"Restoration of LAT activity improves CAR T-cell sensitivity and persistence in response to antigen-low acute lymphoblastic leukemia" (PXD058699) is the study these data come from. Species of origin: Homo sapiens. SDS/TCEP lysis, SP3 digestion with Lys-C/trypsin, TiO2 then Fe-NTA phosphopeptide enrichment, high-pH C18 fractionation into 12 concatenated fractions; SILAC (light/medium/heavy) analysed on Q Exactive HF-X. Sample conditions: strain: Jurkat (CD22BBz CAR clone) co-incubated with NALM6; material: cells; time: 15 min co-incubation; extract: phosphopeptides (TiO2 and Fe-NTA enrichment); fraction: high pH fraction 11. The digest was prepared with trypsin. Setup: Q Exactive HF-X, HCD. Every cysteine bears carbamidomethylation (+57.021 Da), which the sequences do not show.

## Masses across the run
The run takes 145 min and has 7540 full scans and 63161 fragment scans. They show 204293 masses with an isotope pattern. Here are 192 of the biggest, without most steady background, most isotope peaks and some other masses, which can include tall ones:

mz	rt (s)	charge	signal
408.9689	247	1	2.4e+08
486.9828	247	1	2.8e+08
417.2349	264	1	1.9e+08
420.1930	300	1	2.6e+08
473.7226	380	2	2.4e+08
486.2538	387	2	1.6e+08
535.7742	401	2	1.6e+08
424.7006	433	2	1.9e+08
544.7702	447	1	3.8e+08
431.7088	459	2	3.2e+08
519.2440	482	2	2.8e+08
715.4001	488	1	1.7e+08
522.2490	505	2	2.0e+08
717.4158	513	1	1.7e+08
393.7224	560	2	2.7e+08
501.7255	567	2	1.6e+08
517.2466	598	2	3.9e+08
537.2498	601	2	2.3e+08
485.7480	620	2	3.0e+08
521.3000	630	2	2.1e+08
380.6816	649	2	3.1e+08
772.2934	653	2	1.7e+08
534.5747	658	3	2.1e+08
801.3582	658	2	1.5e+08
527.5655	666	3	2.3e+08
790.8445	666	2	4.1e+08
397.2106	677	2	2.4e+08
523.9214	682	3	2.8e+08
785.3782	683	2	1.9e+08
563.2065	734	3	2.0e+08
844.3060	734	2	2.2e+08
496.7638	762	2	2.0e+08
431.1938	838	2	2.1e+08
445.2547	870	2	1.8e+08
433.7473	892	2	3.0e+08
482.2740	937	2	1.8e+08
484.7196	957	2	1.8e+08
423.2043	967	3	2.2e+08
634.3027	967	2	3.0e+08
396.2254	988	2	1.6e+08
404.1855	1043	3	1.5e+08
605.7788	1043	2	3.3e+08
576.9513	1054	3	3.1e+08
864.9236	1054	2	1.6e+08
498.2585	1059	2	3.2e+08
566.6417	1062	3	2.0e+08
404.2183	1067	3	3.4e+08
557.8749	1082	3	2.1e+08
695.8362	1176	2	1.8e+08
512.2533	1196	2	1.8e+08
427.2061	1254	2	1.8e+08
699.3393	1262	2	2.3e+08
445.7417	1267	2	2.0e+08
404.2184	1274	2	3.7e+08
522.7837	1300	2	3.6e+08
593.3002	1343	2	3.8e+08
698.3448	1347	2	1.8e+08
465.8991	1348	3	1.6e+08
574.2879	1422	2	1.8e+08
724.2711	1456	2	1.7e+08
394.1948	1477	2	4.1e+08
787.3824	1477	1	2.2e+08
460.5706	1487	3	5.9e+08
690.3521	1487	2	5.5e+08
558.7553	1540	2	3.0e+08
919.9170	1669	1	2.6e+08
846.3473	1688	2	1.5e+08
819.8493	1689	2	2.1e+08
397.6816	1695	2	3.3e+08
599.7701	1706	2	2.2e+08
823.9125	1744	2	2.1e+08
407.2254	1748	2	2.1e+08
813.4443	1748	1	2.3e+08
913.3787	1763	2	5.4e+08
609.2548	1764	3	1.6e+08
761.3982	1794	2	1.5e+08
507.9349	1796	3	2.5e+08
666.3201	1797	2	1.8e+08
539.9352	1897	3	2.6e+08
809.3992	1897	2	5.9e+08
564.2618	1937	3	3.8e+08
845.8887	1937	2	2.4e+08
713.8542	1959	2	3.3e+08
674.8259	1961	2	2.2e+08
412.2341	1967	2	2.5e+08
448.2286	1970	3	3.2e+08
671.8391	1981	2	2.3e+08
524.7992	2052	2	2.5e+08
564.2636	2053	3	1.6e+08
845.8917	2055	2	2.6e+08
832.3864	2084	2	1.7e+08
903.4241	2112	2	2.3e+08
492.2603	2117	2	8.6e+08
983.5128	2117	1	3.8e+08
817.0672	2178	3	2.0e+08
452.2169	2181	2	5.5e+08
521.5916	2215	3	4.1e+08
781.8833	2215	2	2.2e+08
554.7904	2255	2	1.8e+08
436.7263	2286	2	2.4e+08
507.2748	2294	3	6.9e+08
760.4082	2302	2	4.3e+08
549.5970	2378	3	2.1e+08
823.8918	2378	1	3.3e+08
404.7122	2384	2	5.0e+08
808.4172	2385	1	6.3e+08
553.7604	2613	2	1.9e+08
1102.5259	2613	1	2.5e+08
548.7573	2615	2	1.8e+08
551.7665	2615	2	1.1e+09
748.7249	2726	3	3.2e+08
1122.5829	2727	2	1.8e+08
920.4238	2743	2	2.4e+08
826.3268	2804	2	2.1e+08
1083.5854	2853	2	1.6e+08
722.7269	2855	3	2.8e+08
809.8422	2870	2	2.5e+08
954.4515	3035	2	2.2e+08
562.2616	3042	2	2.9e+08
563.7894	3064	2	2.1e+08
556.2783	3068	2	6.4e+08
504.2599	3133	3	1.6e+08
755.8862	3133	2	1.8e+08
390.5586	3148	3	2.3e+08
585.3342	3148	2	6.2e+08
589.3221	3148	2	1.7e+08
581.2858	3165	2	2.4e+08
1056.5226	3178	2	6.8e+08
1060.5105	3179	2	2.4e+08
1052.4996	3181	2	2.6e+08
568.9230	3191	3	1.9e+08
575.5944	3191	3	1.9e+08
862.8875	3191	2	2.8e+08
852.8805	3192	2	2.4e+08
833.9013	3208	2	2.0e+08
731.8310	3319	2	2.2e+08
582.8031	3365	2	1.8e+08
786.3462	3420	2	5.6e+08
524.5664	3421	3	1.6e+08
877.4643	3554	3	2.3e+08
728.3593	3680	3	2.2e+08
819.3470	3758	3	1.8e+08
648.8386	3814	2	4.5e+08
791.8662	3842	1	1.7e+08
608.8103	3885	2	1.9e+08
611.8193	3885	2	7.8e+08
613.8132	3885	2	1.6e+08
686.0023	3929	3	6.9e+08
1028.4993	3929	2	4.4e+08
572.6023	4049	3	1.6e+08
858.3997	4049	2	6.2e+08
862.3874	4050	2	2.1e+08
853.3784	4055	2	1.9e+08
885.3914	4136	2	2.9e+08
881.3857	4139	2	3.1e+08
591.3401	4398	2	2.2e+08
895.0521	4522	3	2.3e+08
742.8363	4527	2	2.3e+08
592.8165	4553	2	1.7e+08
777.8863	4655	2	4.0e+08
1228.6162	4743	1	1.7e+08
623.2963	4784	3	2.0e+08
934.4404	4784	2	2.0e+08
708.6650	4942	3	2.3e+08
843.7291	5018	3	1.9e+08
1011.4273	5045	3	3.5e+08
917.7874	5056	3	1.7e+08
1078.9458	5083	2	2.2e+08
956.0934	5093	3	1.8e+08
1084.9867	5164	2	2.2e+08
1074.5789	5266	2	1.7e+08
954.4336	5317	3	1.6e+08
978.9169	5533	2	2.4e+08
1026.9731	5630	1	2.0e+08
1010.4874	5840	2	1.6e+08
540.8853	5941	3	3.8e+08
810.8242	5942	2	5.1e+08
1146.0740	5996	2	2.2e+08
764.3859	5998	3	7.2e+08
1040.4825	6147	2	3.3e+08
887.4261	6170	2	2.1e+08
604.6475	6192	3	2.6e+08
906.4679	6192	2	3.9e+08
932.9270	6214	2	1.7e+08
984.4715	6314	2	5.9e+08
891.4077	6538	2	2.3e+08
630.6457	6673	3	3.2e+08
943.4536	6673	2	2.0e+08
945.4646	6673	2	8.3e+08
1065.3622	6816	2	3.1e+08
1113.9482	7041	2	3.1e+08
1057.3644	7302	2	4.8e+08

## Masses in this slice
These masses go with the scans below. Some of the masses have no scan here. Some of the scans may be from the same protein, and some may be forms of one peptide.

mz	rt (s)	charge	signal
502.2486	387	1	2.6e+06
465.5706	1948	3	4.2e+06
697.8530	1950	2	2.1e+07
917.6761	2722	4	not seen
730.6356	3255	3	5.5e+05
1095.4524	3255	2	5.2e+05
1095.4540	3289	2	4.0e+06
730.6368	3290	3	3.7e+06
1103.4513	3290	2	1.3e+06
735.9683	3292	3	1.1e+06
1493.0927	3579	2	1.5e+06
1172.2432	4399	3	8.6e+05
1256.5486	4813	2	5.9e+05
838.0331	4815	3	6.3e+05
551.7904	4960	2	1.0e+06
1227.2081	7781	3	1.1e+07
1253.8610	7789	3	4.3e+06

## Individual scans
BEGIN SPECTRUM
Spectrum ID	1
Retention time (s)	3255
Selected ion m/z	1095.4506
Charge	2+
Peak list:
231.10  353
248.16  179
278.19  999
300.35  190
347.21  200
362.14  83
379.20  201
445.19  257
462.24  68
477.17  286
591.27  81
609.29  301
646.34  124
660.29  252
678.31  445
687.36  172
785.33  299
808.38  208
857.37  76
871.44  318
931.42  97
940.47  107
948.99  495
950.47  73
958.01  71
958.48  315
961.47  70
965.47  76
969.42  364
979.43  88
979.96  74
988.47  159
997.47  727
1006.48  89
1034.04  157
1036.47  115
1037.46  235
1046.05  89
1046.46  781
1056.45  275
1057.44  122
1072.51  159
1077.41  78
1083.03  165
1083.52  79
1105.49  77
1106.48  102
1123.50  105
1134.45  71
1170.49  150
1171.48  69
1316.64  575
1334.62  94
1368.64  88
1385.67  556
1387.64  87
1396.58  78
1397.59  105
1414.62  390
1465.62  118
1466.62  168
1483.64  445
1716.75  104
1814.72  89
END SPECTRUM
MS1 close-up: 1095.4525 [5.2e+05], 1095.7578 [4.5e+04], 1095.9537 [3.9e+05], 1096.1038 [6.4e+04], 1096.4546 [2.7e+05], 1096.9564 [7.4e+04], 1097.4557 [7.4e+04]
Putative peptide: TEMDK[Label:2H(4)]S[Phospho]PFNSPSPQDS[Phospho]PR[Label:13C(6)]
Conf.: 0.99
Runners-up: n/a
Source protein: Nuclear factor 1 C-type (NFIC, P08651)
Identified fragments:
y2 +PR[Label:13C(6)]: 278.19
y3 +S[Phospho]: 445.19
y6 +PQD: 785.33
y8 +PS: 969.42
y9 +S: 1056.45
y10 +N: 1170.49
y12 +PF: 1414.62
y14 2+ +K[Label:2H(4)]S[Phospho]: 857.37
b2 +TE: 231.10
b3 +M: 362.14
b4 +D: 477.17
b5 +K[Label:2H(4)]: 609.29
b9: 1134.45
y3-H3PO4: 347.21
y4-H3PO4: 462.24
y6-H3PO4: 687.36
y8-H3PO4: 871.44
y10-H3PO4: 1072.51
y12-H3PO4: 1316.64
y12-NH3: 1397.59
y13-H3PO4: 1483.64
y14-H3PO4 2+: 808.38
y16-H3PO4 2+: 931.42
b5-H2O: 591.27
b6-H3PO4: 678.31
b9-H3PO4: 1036.47
b10-H3PO4: 1123.50
b16-H3PO4: 1814.72
precursor-H3PO4 2+: 1046.46
DK[Label:2H(4)] internal: 248.16
MDK[Label:2H(4)] internal: 379.20

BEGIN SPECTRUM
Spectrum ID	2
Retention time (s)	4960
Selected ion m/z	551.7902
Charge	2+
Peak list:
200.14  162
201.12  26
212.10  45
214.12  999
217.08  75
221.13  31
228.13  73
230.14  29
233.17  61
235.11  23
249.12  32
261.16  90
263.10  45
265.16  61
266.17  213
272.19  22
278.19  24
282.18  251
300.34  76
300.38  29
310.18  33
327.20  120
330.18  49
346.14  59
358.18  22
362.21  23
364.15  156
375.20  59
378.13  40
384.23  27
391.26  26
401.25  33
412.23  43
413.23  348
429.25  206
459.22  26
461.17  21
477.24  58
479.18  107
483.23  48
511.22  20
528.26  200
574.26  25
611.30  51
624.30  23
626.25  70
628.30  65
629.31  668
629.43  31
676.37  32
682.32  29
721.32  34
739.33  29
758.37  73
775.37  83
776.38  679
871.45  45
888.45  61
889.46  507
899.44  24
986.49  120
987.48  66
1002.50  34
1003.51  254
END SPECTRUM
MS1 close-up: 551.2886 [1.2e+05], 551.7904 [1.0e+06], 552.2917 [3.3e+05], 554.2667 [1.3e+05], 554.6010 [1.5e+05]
Putative peptide: VNLFTDFDK[Label:2H(4)]
Conf.: 0.99
Runners-up: n/a
Source protein: Eukaryotic translation initiation factor 3 subunit B (EIF3B, P55884)
Identified fragments:
y2 +DK[Label:2H(4)]: 266.17
y3 +F: 413.23
y4 +D: 528.26
y5 +T: 629.31
y6 +F: 776.38
y7 +L: 889.46
y8 +N: 1003.51
b2 +VN: 214.12
b3 +L: 327.20
y5-H2O: 611.30
y6-H2O: 758.37
y7-H2O: 871.45
y8-NH3: 986.49
b3-NH3: 310.18
NL-CO internal: 200.14
TD internal: 217.08
FT-CO internal: 221.13
NL internal: 228.13
LF-CO internal: 233.17
DF-CO internal: 235.11
FT internal: 249.12
LF internal: 261.16
DF internal: 263.10
FTD-H2O internal: 346.14
LFT internal: 362.21
FTD internal: 364.15
NLF internal: 375.20
DFD internal: 378.13
LFTD internal: 477.24
TDFD internal: 479.18

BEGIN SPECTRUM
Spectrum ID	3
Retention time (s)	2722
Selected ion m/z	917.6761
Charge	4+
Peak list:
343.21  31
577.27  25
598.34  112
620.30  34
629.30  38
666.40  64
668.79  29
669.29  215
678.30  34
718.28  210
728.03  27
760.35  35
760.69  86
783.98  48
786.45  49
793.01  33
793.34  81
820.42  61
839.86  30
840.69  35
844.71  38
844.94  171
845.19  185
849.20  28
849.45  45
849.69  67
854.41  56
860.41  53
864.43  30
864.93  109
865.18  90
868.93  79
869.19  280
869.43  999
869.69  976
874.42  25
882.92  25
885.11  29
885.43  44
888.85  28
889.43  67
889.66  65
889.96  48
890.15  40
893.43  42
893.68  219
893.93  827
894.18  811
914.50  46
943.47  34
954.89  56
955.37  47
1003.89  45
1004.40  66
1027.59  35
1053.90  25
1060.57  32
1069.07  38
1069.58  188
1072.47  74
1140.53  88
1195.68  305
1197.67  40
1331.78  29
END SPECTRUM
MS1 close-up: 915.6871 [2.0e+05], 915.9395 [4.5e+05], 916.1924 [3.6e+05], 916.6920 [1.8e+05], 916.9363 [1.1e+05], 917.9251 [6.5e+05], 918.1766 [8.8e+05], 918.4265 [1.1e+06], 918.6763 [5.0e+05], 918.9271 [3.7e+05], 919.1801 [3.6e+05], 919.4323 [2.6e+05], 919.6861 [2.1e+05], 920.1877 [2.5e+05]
Putative peptide: unidentified

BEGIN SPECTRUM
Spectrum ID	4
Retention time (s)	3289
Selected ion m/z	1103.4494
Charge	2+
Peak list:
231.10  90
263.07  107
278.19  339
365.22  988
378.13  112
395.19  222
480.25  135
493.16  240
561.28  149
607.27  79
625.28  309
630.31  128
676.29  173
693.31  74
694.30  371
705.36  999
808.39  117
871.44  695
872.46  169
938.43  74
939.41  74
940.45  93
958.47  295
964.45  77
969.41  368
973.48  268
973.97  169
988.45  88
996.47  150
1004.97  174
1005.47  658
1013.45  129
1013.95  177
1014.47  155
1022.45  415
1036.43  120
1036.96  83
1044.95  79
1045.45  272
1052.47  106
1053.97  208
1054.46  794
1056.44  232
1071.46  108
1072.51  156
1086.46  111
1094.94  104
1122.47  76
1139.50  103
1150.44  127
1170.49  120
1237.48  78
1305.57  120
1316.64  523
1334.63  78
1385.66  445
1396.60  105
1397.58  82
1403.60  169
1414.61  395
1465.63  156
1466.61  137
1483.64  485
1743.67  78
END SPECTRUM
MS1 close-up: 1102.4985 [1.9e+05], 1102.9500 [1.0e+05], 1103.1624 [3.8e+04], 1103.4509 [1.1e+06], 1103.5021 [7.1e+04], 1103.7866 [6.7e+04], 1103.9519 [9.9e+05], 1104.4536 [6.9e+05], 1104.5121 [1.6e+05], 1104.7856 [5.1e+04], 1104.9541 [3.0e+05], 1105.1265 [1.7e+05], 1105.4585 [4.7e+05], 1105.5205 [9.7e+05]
Against scan 1, this peptide measures about 16.00 Da heavier. Shared peaks include that scan's b2, y2, y8, y9, y10 and y12. Moved by the same mass: scan 1's b3 to 378.13, b4 to 493.16, b5 to 625.28, b9 to 1150.44.
Putative peptide: TEM[Oxidation]DK[Label:2H(4)]S[Phospho]PFNSPS[Phospho]PQDSPR[Label:13C(6)]
Conf.: 0.99
Runners-up: n/a
Source protein: Nuclear factor 1 C-type (NFIC, P08651)
Identified fragments:
y2 +PR[Label:13C(6)]: 278.19
y3 +S: 365.22
y4 +D: 480.25
y6 +PQ: 705.36
y8 +PS[Phospho]: 969.41
y9 +S: 1056.44
y10 +N: 1170.49
y12 +PF: 1414.61
b2 +TE: 231.10
b3 +M[Oxidation]: 378.13
b4 +D: 493.16
b5 +K[Label:2H(4)]: 625.28
b9: 1150.44
b10 +S: 1237.48
y8-H3PO4: 871.44
y9-H3PO4: 958.47
y10-H3PO4: 1072.51
y12-H3PO4: 1316.64
y12-H2O: 1396.60
y12-NH3: 1397.58
y13-H3PO4: 1483.64
y14-H3PO4 2+: 808.39
y16-H3PO4 2+: 939.41
b5-CH4SO: 561.28
b5-H2O: 607.27
b6-H3PO4: 694.30
b8-H3PO4: 938.43
b9-H3PO4: 1052.47
b10-H3PO4: 1139.50
precursor-H3PO4 2+: 1054.46
precursor-NH3 2+: 1094.94
M[Oxidation]D internal: 263.07
M[Oxidation]DK[Label:2H(4)] internal: 395.19

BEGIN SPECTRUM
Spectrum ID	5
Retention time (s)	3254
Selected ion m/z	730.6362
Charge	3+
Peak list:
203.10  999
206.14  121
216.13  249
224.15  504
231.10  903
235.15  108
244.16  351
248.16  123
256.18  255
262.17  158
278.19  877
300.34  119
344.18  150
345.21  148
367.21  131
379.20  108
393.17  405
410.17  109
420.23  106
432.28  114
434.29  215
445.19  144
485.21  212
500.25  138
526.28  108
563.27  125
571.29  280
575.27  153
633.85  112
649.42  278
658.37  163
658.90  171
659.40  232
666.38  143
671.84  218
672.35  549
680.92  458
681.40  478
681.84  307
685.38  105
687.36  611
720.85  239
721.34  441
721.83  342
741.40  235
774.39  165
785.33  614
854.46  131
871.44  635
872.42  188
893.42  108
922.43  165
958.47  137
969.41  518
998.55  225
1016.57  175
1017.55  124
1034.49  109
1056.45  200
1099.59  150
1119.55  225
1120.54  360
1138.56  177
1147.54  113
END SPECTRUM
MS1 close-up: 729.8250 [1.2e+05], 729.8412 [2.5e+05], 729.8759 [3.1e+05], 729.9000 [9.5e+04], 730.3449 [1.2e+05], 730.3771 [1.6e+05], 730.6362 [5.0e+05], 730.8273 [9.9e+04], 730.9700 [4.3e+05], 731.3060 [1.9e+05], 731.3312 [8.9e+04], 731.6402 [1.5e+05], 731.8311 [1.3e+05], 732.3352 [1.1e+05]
Same neutral mass as scan 1, at another charge and at about the same time. Shared peaks include that scan's b2, y2, y3, y6, y8 and y9.
Putative peptide: TEMDK[Label:2H(4)]S[Phospho]PFNSPSPQDS[Phospho]PR[Label:13C(6)]
Conf.: 0.85
Runners-up: other - 0.15
Source protein: Nuclear factor 1 C-type (NFIC, P08651)
Identified fragments:
y2 +PR[Label:13C(6)]: 278.19
y3 +S[Phospho]: 445.19
y6 +PQD: 785.33
y6 2+: 393.17
y8 +PS: 969.41
y8 2+: 485.21
y9 +S: 1056.45
b2 +TE: 231.10
y6-H3PO4: 687.36
y6-H3PO4 2+: 344.18
y7-H3PO4: 774.39
y8-H3PO4: 871.44
y9-H3PO4: 958.47
b8-H3PO4: 922.43
a2: 203.10
MDK[Label:2H(4)] internal: 379.20

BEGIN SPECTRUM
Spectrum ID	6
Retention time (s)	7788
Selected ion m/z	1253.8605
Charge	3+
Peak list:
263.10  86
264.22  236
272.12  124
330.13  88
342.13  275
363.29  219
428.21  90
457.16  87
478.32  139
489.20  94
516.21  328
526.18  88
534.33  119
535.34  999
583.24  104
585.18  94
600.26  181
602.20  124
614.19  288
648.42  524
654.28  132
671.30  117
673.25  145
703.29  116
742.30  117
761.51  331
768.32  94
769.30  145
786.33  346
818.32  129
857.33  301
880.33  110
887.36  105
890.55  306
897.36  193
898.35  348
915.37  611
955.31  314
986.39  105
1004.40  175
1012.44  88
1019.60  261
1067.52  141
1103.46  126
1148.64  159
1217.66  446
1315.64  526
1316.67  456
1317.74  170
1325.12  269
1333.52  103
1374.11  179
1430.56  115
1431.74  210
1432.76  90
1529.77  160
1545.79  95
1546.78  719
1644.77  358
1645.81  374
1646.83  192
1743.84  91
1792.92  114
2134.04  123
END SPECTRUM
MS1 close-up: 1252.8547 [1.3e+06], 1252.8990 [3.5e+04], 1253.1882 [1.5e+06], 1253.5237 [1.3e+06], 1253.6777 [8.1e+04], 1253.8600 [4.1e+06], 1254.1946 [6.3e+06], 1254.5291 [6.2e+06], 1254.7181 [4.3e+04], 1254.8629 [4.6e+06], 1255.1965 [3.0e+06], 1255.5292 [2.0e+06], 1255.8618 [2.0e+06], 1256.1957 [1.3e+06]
Putative peptide: ALENGDADEPSFS[Phospho]DPEDFVDDVS[Phospho]EEELLGDVLK[Label:2H(4)]
Conf.: 0.70
Runners-up: ALENGDADEPS[Phospho]FSDPEDFVDDVS[Phospho]EEELLGDVLK[Label:2H(4)] - 0.30
Source protein: Eukaryotic translation initiation factor 3 subunit B (EIF3B, P55884)
Identified fragments (first sequence):
y2 +LK[Label:2H(4)]: 264.22
y3 +V: 363.29
y4 +D: 478.32
y5 +G: 535.34
y6 +L: 648.42
y7 +L: 761.51
y8 +E: 890.55
y9 +E: 1019.60
y10 +E: 1148.64
y11 +S[Phospho]: 1315.64
y14 +DDV: 1644.77
y15 +V: 1743.84
b4: 428.21
b6 +GD: 600.26
b7 +A: 671.30
b8 +D: 786.33
b9 +E: 915.37
y11-H3PO4: 1217.66
y13-H3PO4: 1431.74
y14-H3PO4: 1546.78
y16-H3PO4: 1792.92
y19-H3PO4: 2134.04
y19-H3PO4 2+: 1067.52
y24-H3PO4 2+: 1374.11
b6-NH3: 583.24
b7-NH3: 654.28
b8-H2O: 768.32
b8-NH3: 769.30
b9-H2O: 897.36
b9-NH3: 898.35
DF internal: 263.10
GDV internal: 272.12
VDD internal: 330.13
DEP internal: 342.13
DPED internal: 457.16
PEDF internal: 489.20
PSFS[Phospho]D internal: 614.19
PEDFVD internal: 703.29

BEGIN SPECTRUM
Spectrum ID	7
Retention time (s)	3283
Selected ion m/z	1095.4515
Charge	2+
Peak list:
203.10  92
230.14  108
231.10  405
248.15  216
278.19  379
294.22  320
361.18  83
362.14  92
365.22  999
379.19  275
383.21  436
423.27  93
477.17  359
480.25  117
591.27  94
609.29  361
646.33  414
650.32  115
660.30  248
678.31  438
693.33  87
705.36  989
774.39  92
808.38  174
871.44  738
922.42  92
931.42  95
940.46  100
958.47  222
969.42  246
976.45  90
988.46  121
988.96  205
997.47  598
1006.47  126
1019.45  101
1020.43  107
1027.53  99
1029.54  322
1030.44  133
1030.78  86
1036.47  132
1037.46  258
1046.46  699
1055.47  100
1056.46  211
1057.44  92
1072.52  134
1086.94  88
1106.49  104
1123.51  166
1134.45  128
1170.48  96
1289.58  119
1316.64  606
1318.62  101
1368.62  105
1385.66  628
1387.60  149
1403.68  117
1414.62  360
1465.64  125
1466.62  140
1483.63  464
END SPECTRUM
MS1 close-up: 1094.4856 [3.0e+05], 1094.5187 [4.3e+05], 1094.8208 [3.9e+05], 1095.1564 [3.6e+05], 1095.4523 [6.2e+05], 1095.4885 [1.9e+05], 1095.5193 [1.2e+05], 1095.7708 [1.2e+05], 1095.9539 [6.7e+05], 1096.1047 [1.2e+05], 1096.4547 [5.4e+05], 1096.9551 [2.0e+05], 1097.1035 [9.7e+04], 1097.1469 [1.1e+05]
The same neutral mass as scan 5, at another charge and at about the same time. A modification may sit on another residue here, which would move the fragments between the two sites. The peaks in common include that scan's b2, y2, y8 and y9.
Putative peptide: TEMDK[Label:2H(4)]S[Phospho]PFNSPS[Phospho]PQDSPR[Label:13C(6)]
Conf.: 0.99
Runners-up: n/a
Source protein: Nuclear factor 1 C-type (NFIC, P08651)
Identified fragments:
y2 +PR[Label:13C(6)]: 278.19
y3 +S: 365.22
y4 +D: 480.25
y6 +PQ: 705.36
y8 +PS[Phospho]: 969.42
y9 +S: 1056.46
y10 +N: 1170.48
y12 +PF: 1414.62
b2 +TE: 231.10
b3 +M: 362.14
b4 +D: 477.17
b5 +K[Label:2H(4)]: 609.29
b9: 1134.45
y7-H3PO4: 774.39
y8-H3PO4: 871.44
y9-H3PO4: 958.47
y10-H3PO4: 1072.52
y12-H3PO4: 1316.64
y13-H3PO4: 1483.63
y14-H3PO4 2+: 808.38
y16-H3PO4 2+: 931.42
b5-H2O: 591.27
b6-H3PO4: 678.31
b9-H3PO4: 1036.47
b10-H3PO4: 1123.51
a2: 203.10
precursor-H3PO4 2+: 1046.46
precursor-NH3 2+: 1086.94
DK[Label:2H(4)] internal: 248.15
MDK[Label:2H(4)] internal: 379.19

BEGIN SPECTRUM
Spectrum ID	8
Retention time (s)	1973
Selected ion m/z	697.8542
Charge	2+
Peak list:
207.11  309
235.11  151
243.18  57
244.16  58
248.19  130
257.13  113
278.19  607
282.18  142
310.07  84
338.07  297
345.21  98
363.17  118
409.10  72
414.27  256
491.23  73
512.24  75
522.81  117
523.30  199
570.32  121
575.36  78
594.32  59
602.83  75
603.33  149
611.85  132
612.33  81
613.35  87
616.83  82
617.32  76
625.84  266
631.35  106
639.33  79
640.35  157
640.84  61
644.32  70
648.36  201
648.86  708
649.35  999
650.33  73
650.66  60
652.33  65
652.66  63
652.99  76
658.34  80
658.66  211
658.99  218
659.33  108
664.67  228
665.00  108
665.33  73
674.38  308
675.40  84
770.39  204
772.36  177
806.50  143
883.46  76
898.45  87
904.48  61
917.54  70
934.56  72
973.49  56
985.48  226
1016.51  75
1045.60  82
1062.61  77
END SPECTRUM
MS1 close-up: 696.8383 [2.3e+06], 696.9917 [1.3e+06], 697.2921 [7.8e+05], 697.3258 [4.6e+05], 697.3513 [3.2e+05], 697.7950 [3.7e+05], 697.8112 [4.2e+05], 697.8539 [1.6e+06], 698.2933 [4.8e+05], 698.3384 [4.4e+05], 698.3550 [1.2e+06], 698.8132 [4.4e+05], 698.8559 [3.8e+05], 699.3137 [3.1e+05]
Putative peptide: AYQQK[Label:2H(4)]PYPS[Phospho]PK[Label:2H(4)]
Conf.: 0.99
Runners-up: n/a
Source protein: Homeobox protein cut-like 1 (CUX1, P39880)
Identified fragments:
y2 +PK[Label:2H(4)]: 248.19
y4 +PS[Phospho]: 512.24
y6 +PY: 772.36
y7 +K[Label:2H(4)]: 904.48
b2 +AY: 235.11
b3 +Q: 363.17
b4 +Q: 491.23
b7 +K[Label:2H(4)]PY: 883.46
y4-H3PO4: 414.27
y6-H3PO4: 674.38
y7-H3PO4: 806.50
y8-H3PO4: 934.56
y10-H3PO4 2+: 613.35
a2: 207.11
precursor-H3PO4 2+: 648.86

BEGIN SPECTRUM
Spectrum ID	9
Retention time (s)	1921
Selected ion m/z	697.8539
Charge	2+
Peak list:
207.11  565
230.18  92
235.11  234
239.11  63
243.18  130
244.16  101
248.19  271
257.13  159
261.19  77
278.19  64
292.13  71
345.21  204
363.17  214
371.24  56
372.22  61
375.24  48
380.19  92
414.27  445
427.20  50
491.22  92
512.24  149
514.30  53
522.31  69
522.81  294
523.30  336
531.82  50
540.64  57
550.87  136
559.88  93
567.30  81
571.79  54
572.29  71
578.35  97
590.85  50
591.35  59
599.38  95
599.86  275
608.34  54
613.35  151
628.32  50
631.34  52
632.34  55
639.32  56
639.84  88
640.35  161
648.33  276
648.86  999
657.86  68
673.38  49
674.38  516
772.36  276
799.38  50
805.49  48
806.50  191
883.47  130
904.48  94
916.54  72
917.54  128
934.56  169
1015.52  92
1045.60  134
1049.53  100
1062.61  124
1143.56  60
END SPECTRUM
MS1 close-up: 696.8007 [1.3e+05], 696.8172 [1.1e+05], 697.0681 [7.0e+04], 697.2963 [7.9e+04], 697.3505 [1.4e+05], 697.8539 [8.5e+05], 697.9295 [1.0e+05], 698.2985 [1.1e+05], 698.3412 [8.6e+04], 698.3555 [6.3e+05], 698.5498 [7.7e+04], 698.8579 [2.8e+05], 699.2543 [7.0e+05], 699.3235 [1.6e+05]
The same precursor as scan 8. Recurring here: scan 8's b2, b3, b4, b7, y2, y4, y6 and y7.
Putative peptide: AYQQK[Label:2H(4)]PYPS[Phospho]PK[Label:2H(4)]
Conf.: 0.99
Runners-up: n/a
Source protein: Homeobox protein cut-like 1 (CUX1, P39880)
Identified fragments:
y2 +PK[Label:2H(4)]: 248.19
y4 +PS[Phospho]: 512.24
y6 +PY: 772.36
y7 +K[Label:2H(4)]: 904.48
b2 +AY: 235.11
b3 +Q: 363.17
b4 +Q: 491.22
b7 +K[Label:2H(4)]PY: 883.47
y2-H2O: 230.18
y4-H3PO4: 414.27
y6-H3PO4: 674.38
y7-H3PO4: 806.50
y8-H3PO4: 934.56
y8-NH3: 1015.52
y9-H3PO4: 1062.61
y9-NH3: 1143.56
y9-H3PO4 2+: 531.82
y9-H2O 2+: 571.79
y9-NH3 2+: 572.29
y10-H3PO4 2+: 613.35
b9-H3PO4: 1049.53
a2: 207.11
precursor-H3PO4 2+: 648.86
QQ internal: 257.13
QK[Label:2H(4)] internal: 261.19
YQ internal: 292.13

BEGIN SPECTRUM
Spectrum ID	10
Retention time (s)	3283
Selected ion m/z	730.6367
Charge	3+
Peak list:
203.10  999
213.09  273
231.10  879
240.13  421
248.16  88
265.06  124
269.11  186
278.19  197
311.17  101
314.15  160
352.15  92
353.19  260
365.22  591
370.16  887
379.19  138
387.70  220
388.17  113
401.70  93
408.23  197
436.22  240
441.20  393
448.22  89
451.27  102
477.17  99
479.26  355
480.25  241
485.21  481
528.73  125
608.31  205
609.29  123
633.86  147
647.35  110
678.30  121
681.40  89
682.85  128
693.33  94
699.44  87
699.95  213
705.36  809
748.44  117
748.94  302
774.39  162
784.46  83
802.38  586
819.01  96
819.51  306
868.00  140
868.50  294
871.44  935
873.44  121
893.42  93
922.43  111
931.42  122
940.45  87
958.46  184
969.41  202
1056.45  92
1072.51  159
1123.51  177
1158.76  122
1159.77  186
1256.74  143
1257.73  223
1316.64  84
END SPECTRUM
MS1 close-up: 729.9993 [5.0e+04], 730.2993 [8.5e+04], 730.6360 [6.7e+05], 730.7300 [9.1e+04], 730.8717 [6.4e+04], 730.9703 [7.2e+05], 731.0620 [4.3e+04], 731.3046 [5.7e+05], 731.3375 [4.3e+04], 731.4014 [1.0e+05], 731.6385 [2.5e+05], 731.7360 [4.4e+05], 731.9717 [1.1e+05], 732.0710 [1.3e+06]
Same neutral mass as scan 7, at another charge and at about the same time. The peaks in common include that scan's b4, b5, y2, y3, y4, y6, y8 and y9.
Putative peptide: TEMDK[Label:2H(4)]S[Phospho]PFNSPS[Phospho]PQDSPR[Label:13C(6)]
Conf.: 0.99
Runners-up: n/a
Source protein: Nuclear factor 1 C-type (NFIC, P08651)
Identified fragments:
y2 +PR[Label:13C(6)]: 278.19
y3 +S: 365.22
y4 +D: 480.25
y5 +Q: 608.31
y6 +P: 705.36
y6 2+: 353.19
y8 +PS[Phospho]: 969.41
y8 2+: 485.21
y9 +S: 1056.45
y9 2+: 528.73
b2 +TE: 231.10
b4 +MD: 477.17
b5 +K[Label:2H(4)]: 609.29
y7-H3PO4: 774.39
y7-H3PO4 2+: 387.70
y8-H3PO4: 871.44
y8-H3PO4 2+: 436.22
y9-H3PO4: 958.46
y10-H3PO4: 1072.51
y12-H3PO4: 1316.64
y16-H3PO4 2+: 931.42
b2-H2O: 213.09
b6-H3PO4: 678.30
b8-H3PO4: 922.43
b10-H3PO4: 1123.51
a2: 203.10
DK[Label:2H(4)] internal: 248.16
S[Phospho]P internal: 265.06
MDK[Label:2H(4)] internal: 379.19

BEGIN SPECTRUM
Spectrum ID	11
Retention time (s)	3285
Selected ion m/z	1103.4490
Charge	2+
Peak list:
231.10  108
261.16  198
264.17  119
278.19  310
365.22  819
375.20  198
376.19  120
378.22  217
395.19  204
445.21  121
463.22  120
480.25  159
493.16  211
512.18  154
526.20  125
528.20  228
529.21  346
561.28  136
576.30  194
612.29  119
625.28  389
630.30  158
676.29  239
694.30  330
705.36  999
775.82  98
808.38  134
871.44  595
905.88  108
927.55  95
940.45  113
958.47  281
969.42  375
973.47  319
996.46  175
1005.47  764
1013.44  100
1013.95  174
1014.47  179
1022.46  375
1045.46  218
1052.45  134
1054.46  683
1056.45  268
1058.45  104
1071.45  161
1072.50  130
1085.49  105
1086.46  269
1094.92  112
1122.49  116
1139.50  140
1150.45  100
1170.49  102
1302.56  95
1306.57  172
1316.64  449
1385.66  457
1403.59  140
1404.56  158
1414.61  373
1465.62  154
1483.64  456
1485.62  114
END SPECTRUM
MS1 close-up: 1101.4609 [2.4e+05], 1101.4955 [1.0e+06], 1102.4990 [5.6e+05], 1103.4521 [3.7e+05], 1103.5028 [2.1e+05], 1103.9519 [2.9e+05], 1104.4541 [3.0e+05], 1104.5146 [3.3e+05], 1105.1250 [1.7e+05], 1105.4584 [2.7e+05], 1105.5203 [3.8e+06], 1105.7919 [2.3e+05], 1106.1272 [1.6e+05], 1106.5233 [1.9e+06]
Same precursor as scan 4 and at about the same time. The peaks in common include scan 4's y2, y3, y4, y6, y8, y9, y10 and y12.
Putative peptide: TEM[Oxidation]DK[Label:2H(4)]S[Phospho]PFNSPS[Phospho]PQDSPR[Label:13C(6)]
Conf.: 0.99
Runners-up: n/a
Source protein: Nuclear factor 1 C-type (NFIC, P08651)
Identified fragments:
y2 +PR[Label:13C(6)]: 278.19
y3 +S: 365.22
y4 +D: 480.25
y6 +PQ: 705.36
y8 +PS[Phospho]: 969.42
y9 +S: 1056.45
y10 +N: 1170.49
y12 +PF: 1414.61
b2 +TE: 231.10
b4 +M[Oxidation]D: 493.16
b5 +K[Label:2H(4)]: 625.28
b9: 1150.45
y8-H3PO4: 871.44
y9-H3PO4: 958.47
y12-H3PO4: 1316.64
y13-H3PO4: 1483.64
y14-H3PO4 2+: 808.38
y15-H2O 2+: 905.88
b5-CH4SO: 561.28
b6-H3PO4: 694.30
b10-H3PO4: 1139.50
precursor-H3PO4 2+: 1054.46
precursor-CH4SO 2+: 1071.45
precursor-NH3 2+: 1094.92
M[Oxidation]DK[Label:2H(4)] internal: 395.19

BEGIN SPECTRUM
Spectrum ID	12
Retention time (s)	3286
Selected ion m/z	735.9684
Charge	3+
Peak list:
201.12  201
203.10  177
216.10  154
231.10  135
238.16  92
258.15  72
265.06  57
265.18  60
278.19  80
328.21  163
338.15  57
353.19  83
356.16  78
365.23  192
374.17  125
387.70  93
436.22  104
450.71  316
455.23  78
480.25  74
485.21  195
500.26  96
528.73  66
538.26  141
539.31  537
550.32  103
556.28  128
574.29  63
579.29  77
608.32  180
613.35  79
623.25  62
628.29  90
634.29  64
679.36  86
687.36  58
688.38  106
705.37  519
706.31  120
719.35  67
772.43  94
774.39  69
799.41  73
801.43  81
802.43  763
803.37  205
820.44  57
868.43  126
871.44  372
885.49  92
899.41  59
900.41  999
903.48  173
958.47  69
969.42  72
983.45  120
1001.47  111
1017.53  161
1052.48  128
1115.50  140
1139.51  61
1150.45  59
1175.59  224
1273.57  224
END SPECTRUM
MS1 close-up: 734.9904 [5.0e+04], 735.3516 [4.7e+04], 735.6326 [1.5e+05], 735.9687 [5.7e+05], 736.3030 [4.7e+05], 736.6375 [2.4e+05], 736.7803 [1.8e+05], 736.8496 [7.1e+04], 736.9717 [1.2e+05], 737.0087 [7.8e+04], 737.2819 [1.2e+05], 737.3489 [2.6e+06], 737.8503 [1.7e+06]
Same neutral mass as scan 11, at another charge and at about the same time. Recurring here: scan 11's b2, b9, y2, y3, y4, y6 and y8.
Putative peptide: TEM[Oxidation]DK[Label:2H(4)]S[Phospho]PFNSPS[Phospho]PQDSPR[Label:13C(6)]
Conf.: 0.90
Runners-up: n/a
Source protein: Nuclear factor 1 C-type (NFIC, P08651)
Identified fragments:
y2 +PR[Label:13C(6)]: 278.19
y3 +S: 365.23
y4 +D: 480.25
y6 +PQ: 705.37
y6 2+: 353.19
y8 +PS[Phospho]: 969.42
y8 2+: 485.21
y9 2+ +S: 528.73
b2 +TE: 231.10
b9: 1150.45
y6-H2O: 687.36
y7-H3PO4: 774.39
y7-H3PO4 2+: 387.70
y8-H3PO4: 871.44
y8-H3PO4 2+: 436.22
y9-H3PO4: 958.47
b9-H3PO4: 1052.48
b10-H3PO4: 1139.51
a2: 203.10

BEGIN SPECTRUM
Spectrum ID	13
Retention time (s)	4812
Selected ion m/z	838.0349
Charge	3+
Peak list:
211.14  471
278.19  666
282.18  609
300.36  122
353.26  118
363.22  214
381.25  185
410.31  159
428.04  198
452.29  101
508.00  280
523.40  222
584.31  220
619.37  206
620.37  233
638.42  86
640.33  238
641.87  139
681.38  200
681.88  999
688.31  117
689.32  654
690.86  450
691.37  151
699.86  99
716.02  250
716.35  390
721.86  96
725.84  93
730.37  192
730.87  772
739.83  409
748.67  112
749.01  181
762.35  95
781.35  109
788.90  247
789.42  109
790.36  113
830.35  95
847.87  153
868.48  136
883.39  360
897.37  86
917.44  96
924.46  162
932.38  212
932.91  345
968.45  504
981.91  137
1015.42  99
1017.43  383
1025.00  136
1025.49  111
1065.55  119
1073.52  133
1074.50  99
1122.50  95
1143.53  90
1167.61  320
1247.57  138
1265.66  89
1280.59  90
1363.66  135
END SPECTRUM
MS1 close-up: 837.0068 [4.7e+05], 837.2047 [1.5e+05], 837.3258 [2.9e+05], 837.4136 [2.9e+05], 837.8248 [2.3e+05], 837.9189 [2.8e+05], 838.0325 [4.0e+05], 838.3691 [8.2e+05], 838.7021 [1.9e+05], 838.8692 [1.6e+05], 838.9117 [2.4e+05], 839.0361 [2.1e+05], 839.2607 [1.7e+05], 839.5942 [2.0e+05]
Putative peptide: AVPIAVADEGES[Phospho]ES[Phospho]EDDDLK[Label:2H(4)]PR[Label:13C(6)]
Conf.: 0.90
Runners-up: n/a
Source protein: Ubiquitin carboxyl-terminal hydrolase 20 (USP20, Q9Y2K6)
Identified fragments:
y2 +PR[Label:13C(6)]: 278.19
y3 +K[Label:2H(4)]: 410.31
y4 +L: 523.40
y5 +D: 638.42
y7 +DD: 868.48
b4: 381.25
b5 +A: 452.29
y16-H3PO4 2+: 932.38
y17-H3PO4 2+: 981.91
y18-H3PO4 2+: 1017.43
y20-H3PO4 2+: 1122.50

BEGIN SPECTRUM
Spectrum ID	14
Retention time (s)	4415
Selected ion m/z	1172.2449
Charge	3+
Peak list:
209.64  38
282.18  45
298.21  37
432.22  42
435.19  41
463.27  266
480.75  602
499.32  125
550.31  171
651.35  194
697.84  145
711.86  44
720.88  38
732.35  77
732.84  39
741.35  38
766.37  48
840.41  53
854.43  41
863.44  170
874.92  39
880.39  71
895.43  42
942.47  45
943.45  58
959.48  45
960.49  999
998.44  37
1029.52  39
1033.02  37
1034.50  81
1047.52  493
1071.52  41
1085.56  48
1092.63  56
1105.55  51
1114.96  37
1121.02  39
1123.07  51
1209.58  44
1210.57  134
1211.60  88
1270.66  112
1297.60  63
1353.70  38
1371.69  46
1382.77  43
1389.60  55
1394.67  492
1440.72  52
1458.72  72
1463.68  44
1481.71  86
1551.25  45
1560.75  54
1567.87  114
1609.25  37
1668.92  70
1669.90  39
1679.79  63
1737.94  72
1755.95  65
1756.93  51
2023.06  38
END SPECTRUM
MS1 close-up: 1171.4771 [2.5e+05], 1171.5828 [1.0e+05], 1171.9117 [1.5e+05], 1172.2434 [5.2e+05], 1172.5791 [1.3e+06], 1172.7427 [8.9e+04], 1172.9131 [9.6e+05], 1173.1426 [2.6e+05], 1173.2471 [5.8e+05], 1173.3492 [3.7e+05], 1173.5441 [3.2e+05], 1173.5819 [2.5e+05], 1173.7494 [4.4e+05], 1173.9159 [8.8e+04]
Putative peptide: LALPPATK[Label:2H(4)]PATTSEGGATS[Phospho]PTSPSYSPPDTSPANR[Label:13C(6)]
Conf.: 0.90
Runners-up: LALPPATK[Label:2H(4)]PATTSEGGATSPTS[Phospho]PSYSPPDTSPANR[Label:13C(6)] - 0.10
Source protein: Nuclear factor 1 C-type (NFIC, P08651)
Identified fragments (first sequence):
y4: 463.27
y5 +S: 550.31
y6 +T: 651.35
y7 +D: 766.37
y8 +P: 863.44
y8 2+: 432.22
y9 +P: 960.49
y9 2+: 480.75
y10 +S: 1047.52
y11 +Y: 1210.57
y12 +S: 1297.60
y13 +P: 1394.67
y13 2+: 697.84
y14 +S: 1481.71
y14 2+: 741.35
y16 +PT: 1679.79
y16 2+: 840.41
y31 2+: 1560.75
y32 2+ +P: 1609.25
b3 +LAL: 298.21
b14: 1382.77
b17 +GGA: 1567.87
b18 +T: 1668.92
y9-H2O: 942.47
y9-NH3: 943.45
y10-H2O: 1029.52
y14-H2O: 1463.68
y14-H2O 2+: 732.35
y14-NH3 2+: 732.84
y17-H3PO4 2+: 874.92
b19-H3PO4: 1737.94
b22-H3PO4: 2023.06
ALP internal: 282.18
SPSY internal: 435.19
PPATK[Label:2H(4)] internal: 499.32

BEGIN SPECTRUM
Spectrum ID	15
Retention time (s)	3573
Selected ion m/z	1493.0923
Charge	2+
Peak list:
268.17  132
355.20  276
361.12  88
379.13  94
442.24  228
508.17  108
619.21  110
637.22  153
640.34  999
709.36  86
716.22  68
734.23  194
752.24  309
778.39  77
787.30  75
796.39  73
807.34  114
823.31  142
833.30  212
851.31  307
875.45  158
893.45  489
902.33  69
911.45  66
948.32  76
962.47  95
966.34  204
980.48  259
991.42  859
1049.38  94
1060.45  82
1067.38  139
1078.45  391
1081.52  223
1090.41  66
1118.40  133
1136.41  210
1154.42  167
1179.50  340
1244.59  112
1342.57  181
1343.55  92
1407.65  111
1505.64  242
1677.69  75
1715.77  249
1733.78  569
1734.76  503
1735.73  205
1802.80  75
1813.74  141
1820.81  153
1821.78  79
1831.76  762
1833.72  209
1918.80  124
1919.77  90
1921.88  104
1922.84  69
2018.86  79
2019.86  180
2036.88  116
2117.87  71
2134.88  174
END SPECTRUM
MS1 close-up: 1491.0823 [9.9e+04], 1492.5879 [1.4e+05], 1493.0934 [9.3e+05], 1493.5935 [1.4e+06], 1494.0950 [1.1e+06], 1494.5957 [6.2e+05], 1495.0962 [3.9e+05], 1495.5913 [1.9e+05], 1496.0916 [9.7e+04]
Putative peptide: SGSM[Oxidation]EEDVDTSPGGDYYTSPSS[Phospho]PTSSSR[Label:13C(6)]
Conf.: 0.98
Runners-up: n/a
Source protein: Nuclear factor 1 C-type (NFIC, P08651)
Identified fragments:
y2 +SR[Label:13C(6)]: 268.17
y3 +S: 355.20
y4 +S: 442.24
y6 +PT: 640.34
y7 +S[Phospho]: 807.34
y9 +PS: 991.42
y10 +S: 1078.45
y11 +T: 1179.50
y12 +Y: 1342.57
y13 +Y: 1505.64
y15 +GD: 1677.69
y17 +PG: 1831.76
y18 +S: 1918.80
y20 +DT: 2134.88
b4: 379.13
b5 +E: 508.17
b6 +E: 637.22
b7 +D: 752.24
b8 +V: 851.31
b9 +D: 966.34
b10 +T: 1067.38
b11 +S: 1154.42
y7-H3PO4: 709.36
y8-H3PO4: 796.39
y9-H3PO4: 893.45
y10-H3PO4: 980.48
y10-H2O: 1060.45
y11-H3PO4: 1081.52
y12-H3PO4: 1244.59
y13-H3PO4: 1407.65
y17-H3PO4: 1733.78
y17-H2O: 1813.74
y18-H3PO4: 1820.81
y20-H3PO4: 2036.88
b4-H2O: 361.12
b6-H2O: 619.21
b7-H2O: 734.23
b8-H2O: 833.30
b10-H2O: 1049.38
b11-CH4SO: 1090.41
b11-H2O: 1136.41
a8: 823.31

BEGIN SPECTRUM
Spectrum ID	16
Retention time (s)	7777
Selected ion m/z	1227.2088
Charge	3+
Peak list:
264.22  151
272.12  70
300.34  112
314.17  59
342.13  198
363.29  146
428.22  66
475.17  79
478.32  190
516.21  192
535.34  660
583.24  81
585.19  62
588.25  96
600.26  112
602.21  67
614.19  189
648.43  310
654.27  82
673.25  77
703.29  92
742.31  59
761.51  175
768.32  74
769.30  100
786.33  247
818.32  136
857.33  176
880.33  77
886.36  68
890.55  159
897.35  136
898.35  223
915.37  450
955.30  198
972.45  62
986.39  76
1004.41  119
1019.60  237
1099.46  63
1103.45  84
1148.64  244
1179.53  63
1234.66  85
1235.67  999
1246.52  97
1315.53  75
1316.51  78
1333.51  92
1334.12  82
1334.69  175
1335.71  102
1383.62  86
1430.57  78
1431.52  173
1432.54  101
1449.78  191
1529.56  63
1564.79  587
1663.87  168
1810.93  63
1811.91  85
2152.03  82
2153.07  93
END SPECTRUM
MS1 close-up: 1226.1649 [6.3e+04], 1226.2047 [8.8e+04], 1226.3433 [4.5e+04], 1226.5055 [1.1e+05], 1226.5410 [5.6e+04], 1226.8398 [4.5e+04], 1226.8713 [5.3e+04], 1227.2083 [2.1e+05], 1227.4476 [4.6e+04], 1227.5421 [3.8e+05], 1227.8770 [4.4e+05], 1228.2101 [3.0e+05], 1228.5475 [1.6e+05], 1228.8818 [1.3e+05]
Putative peptide: ALENGDADEPSFS[Phospho]DPEDFVDDVSEEELLGDVLK[Label:2H(4)]
Conf.: 0.98
Runners-up: n/a
Source protein: Eukaryotic translation initiation factor 3 subunit B (EIF3B, P55884)
Identified fragments:
y2 +LK[Label:2H(4)]: 264.22
y3 +V: 363.29
y4 +D: 478.32
y5 +G: 535.34
y6 +L: 648.43
y7 +L: 761.51
y8 +E: 890.55
y9 +E: 1019.60
y10 +E: 1148.64
y11 +S: 1235.67
y14 +DDV: 1564.79
y15 +V: 1663.87
y16 +F: 1810.93
b3 +ALE: 314.17
b4 +N: 428.22
b6 +GD: 600.26
b8 +AD: 786.33
b9 +E: 915.37
b11 +PS: 1099.46
b12 +F: 1246.52
y24-H3PO4 2+: 1334.12
b6-NH3: 583.24
b7-NH3: 654.27
b8-H2O: 768.32
b8-NH3: 769.30
b9-NH3: 898.35
b14-H3PO4: 1430.57
GDV internal: 272.12
DEP internal: 342.13
SEEE internal: 475.17
PSFS[Phospho]D internal: 614.19
PEDFVD internal: 703.29

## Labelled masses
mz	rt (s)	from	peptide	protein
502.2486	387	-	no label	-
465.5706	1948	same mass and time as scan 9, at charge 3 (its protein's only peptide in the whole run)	AYQQK[Label:2H(4)]PYPS[Phospho]PK[Label:2H(4)]	CUX1 (rests on one peptide)
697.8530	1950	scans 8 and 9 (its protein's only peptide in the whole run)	AYQQK[Label:2H(4)]PYPS[Phospho]PK[Label:2H(4)]	CUX1 (rests on one peptide)
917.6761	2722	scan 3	no label	-
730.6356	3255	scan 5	TEMDK[Label:2H(4)]S[Phospho]PFNSPSPQDS[Phospho]PR[Label:13C(6)]	NFIC
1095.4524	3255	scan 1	TEMDK[Label:2H(4)]S[Phospho]PFNSPSPQDS[Phospho]PR[Label:13C(6)]	NFIC
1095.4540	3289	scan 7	TEMDK[Label:2H(4)]S[Phospho]PFNSPS[Phospho]PQDSPR[Label:13C(6)]	NFIC
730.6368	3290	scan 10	TEMDK[Label:2H(4)]S[Phospho]PFNSPS[Phospho]PQDSPR[Label:13C(6)]	NFIC
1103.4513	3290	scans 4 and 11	TEM[Oxidation]DK[Label:2H(4)]S[Phospho]PFNSPS[Phospho]PQDSPR[Label:13C(6)]	NFIC
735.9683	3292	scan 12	TEM[Oxidation]DK[Label:2H(4)]S[Phospho]PFNSPS[Phospho]PQDSPR[Label:13C(6)]	NFIC
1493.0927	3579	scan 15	SGSM[Oxidation]EEDVDTSPGGDYYTSPSS[Phospho]PTSSSR[Label:13C(6)]	NFIC
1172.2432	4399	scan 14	LALPPATK[Label:2H(4)]PATTSEGGATS[Phospho]PTSPSYSPPDTSPANR[Label:13C(6)] (site uncertain)	NFIC
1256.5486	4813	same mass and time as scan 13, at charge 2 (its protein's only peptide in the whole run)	AVPIAVADEGES[Phospho]ES[Phospho]EDDDLK[Label:2H(4)]PR[Label:13C(6)]	USP20 (rests on one peptide)
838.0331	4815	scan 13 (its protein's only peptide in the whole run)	AVPIAVADEGES[Phospho]ES[Phospho]EDDDLK[Label:2H(4)]PR[Label:13C(6)]	USP20 (rests on one peptide)
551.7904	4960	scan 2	VNLFTDFDK[Label:2H(4)]	EIF3B
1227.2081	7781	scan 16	ALENGDADEPSFS[Phospho]DPEDFVDDVSEEELLGDVLK[Label:2H(4)]	EIF3B
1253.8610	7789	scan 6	ALENGDADEPSFS[Phospho]DPEDFVDDVS[Phospho]EEELLGDVLK[Label:2H(4)] (site uncertain)	EIF3B

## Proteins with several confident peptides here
- Scans 1, 4, 5, 7, 10, 11, 12, 14 and 15: 3 peptides of Nuclear factor 1 C-type (NFIC, P08651). These scans cover residues 284-311, 328-345 and 452-486 of its 508 residues.
- Scans 2, 6 and 16: 2 peptides of Eukaryotic translation initiation factor 3 subunit B (EIF3B, P55884). These scans cover residues 142-174 and 263-271 of its 814 residues.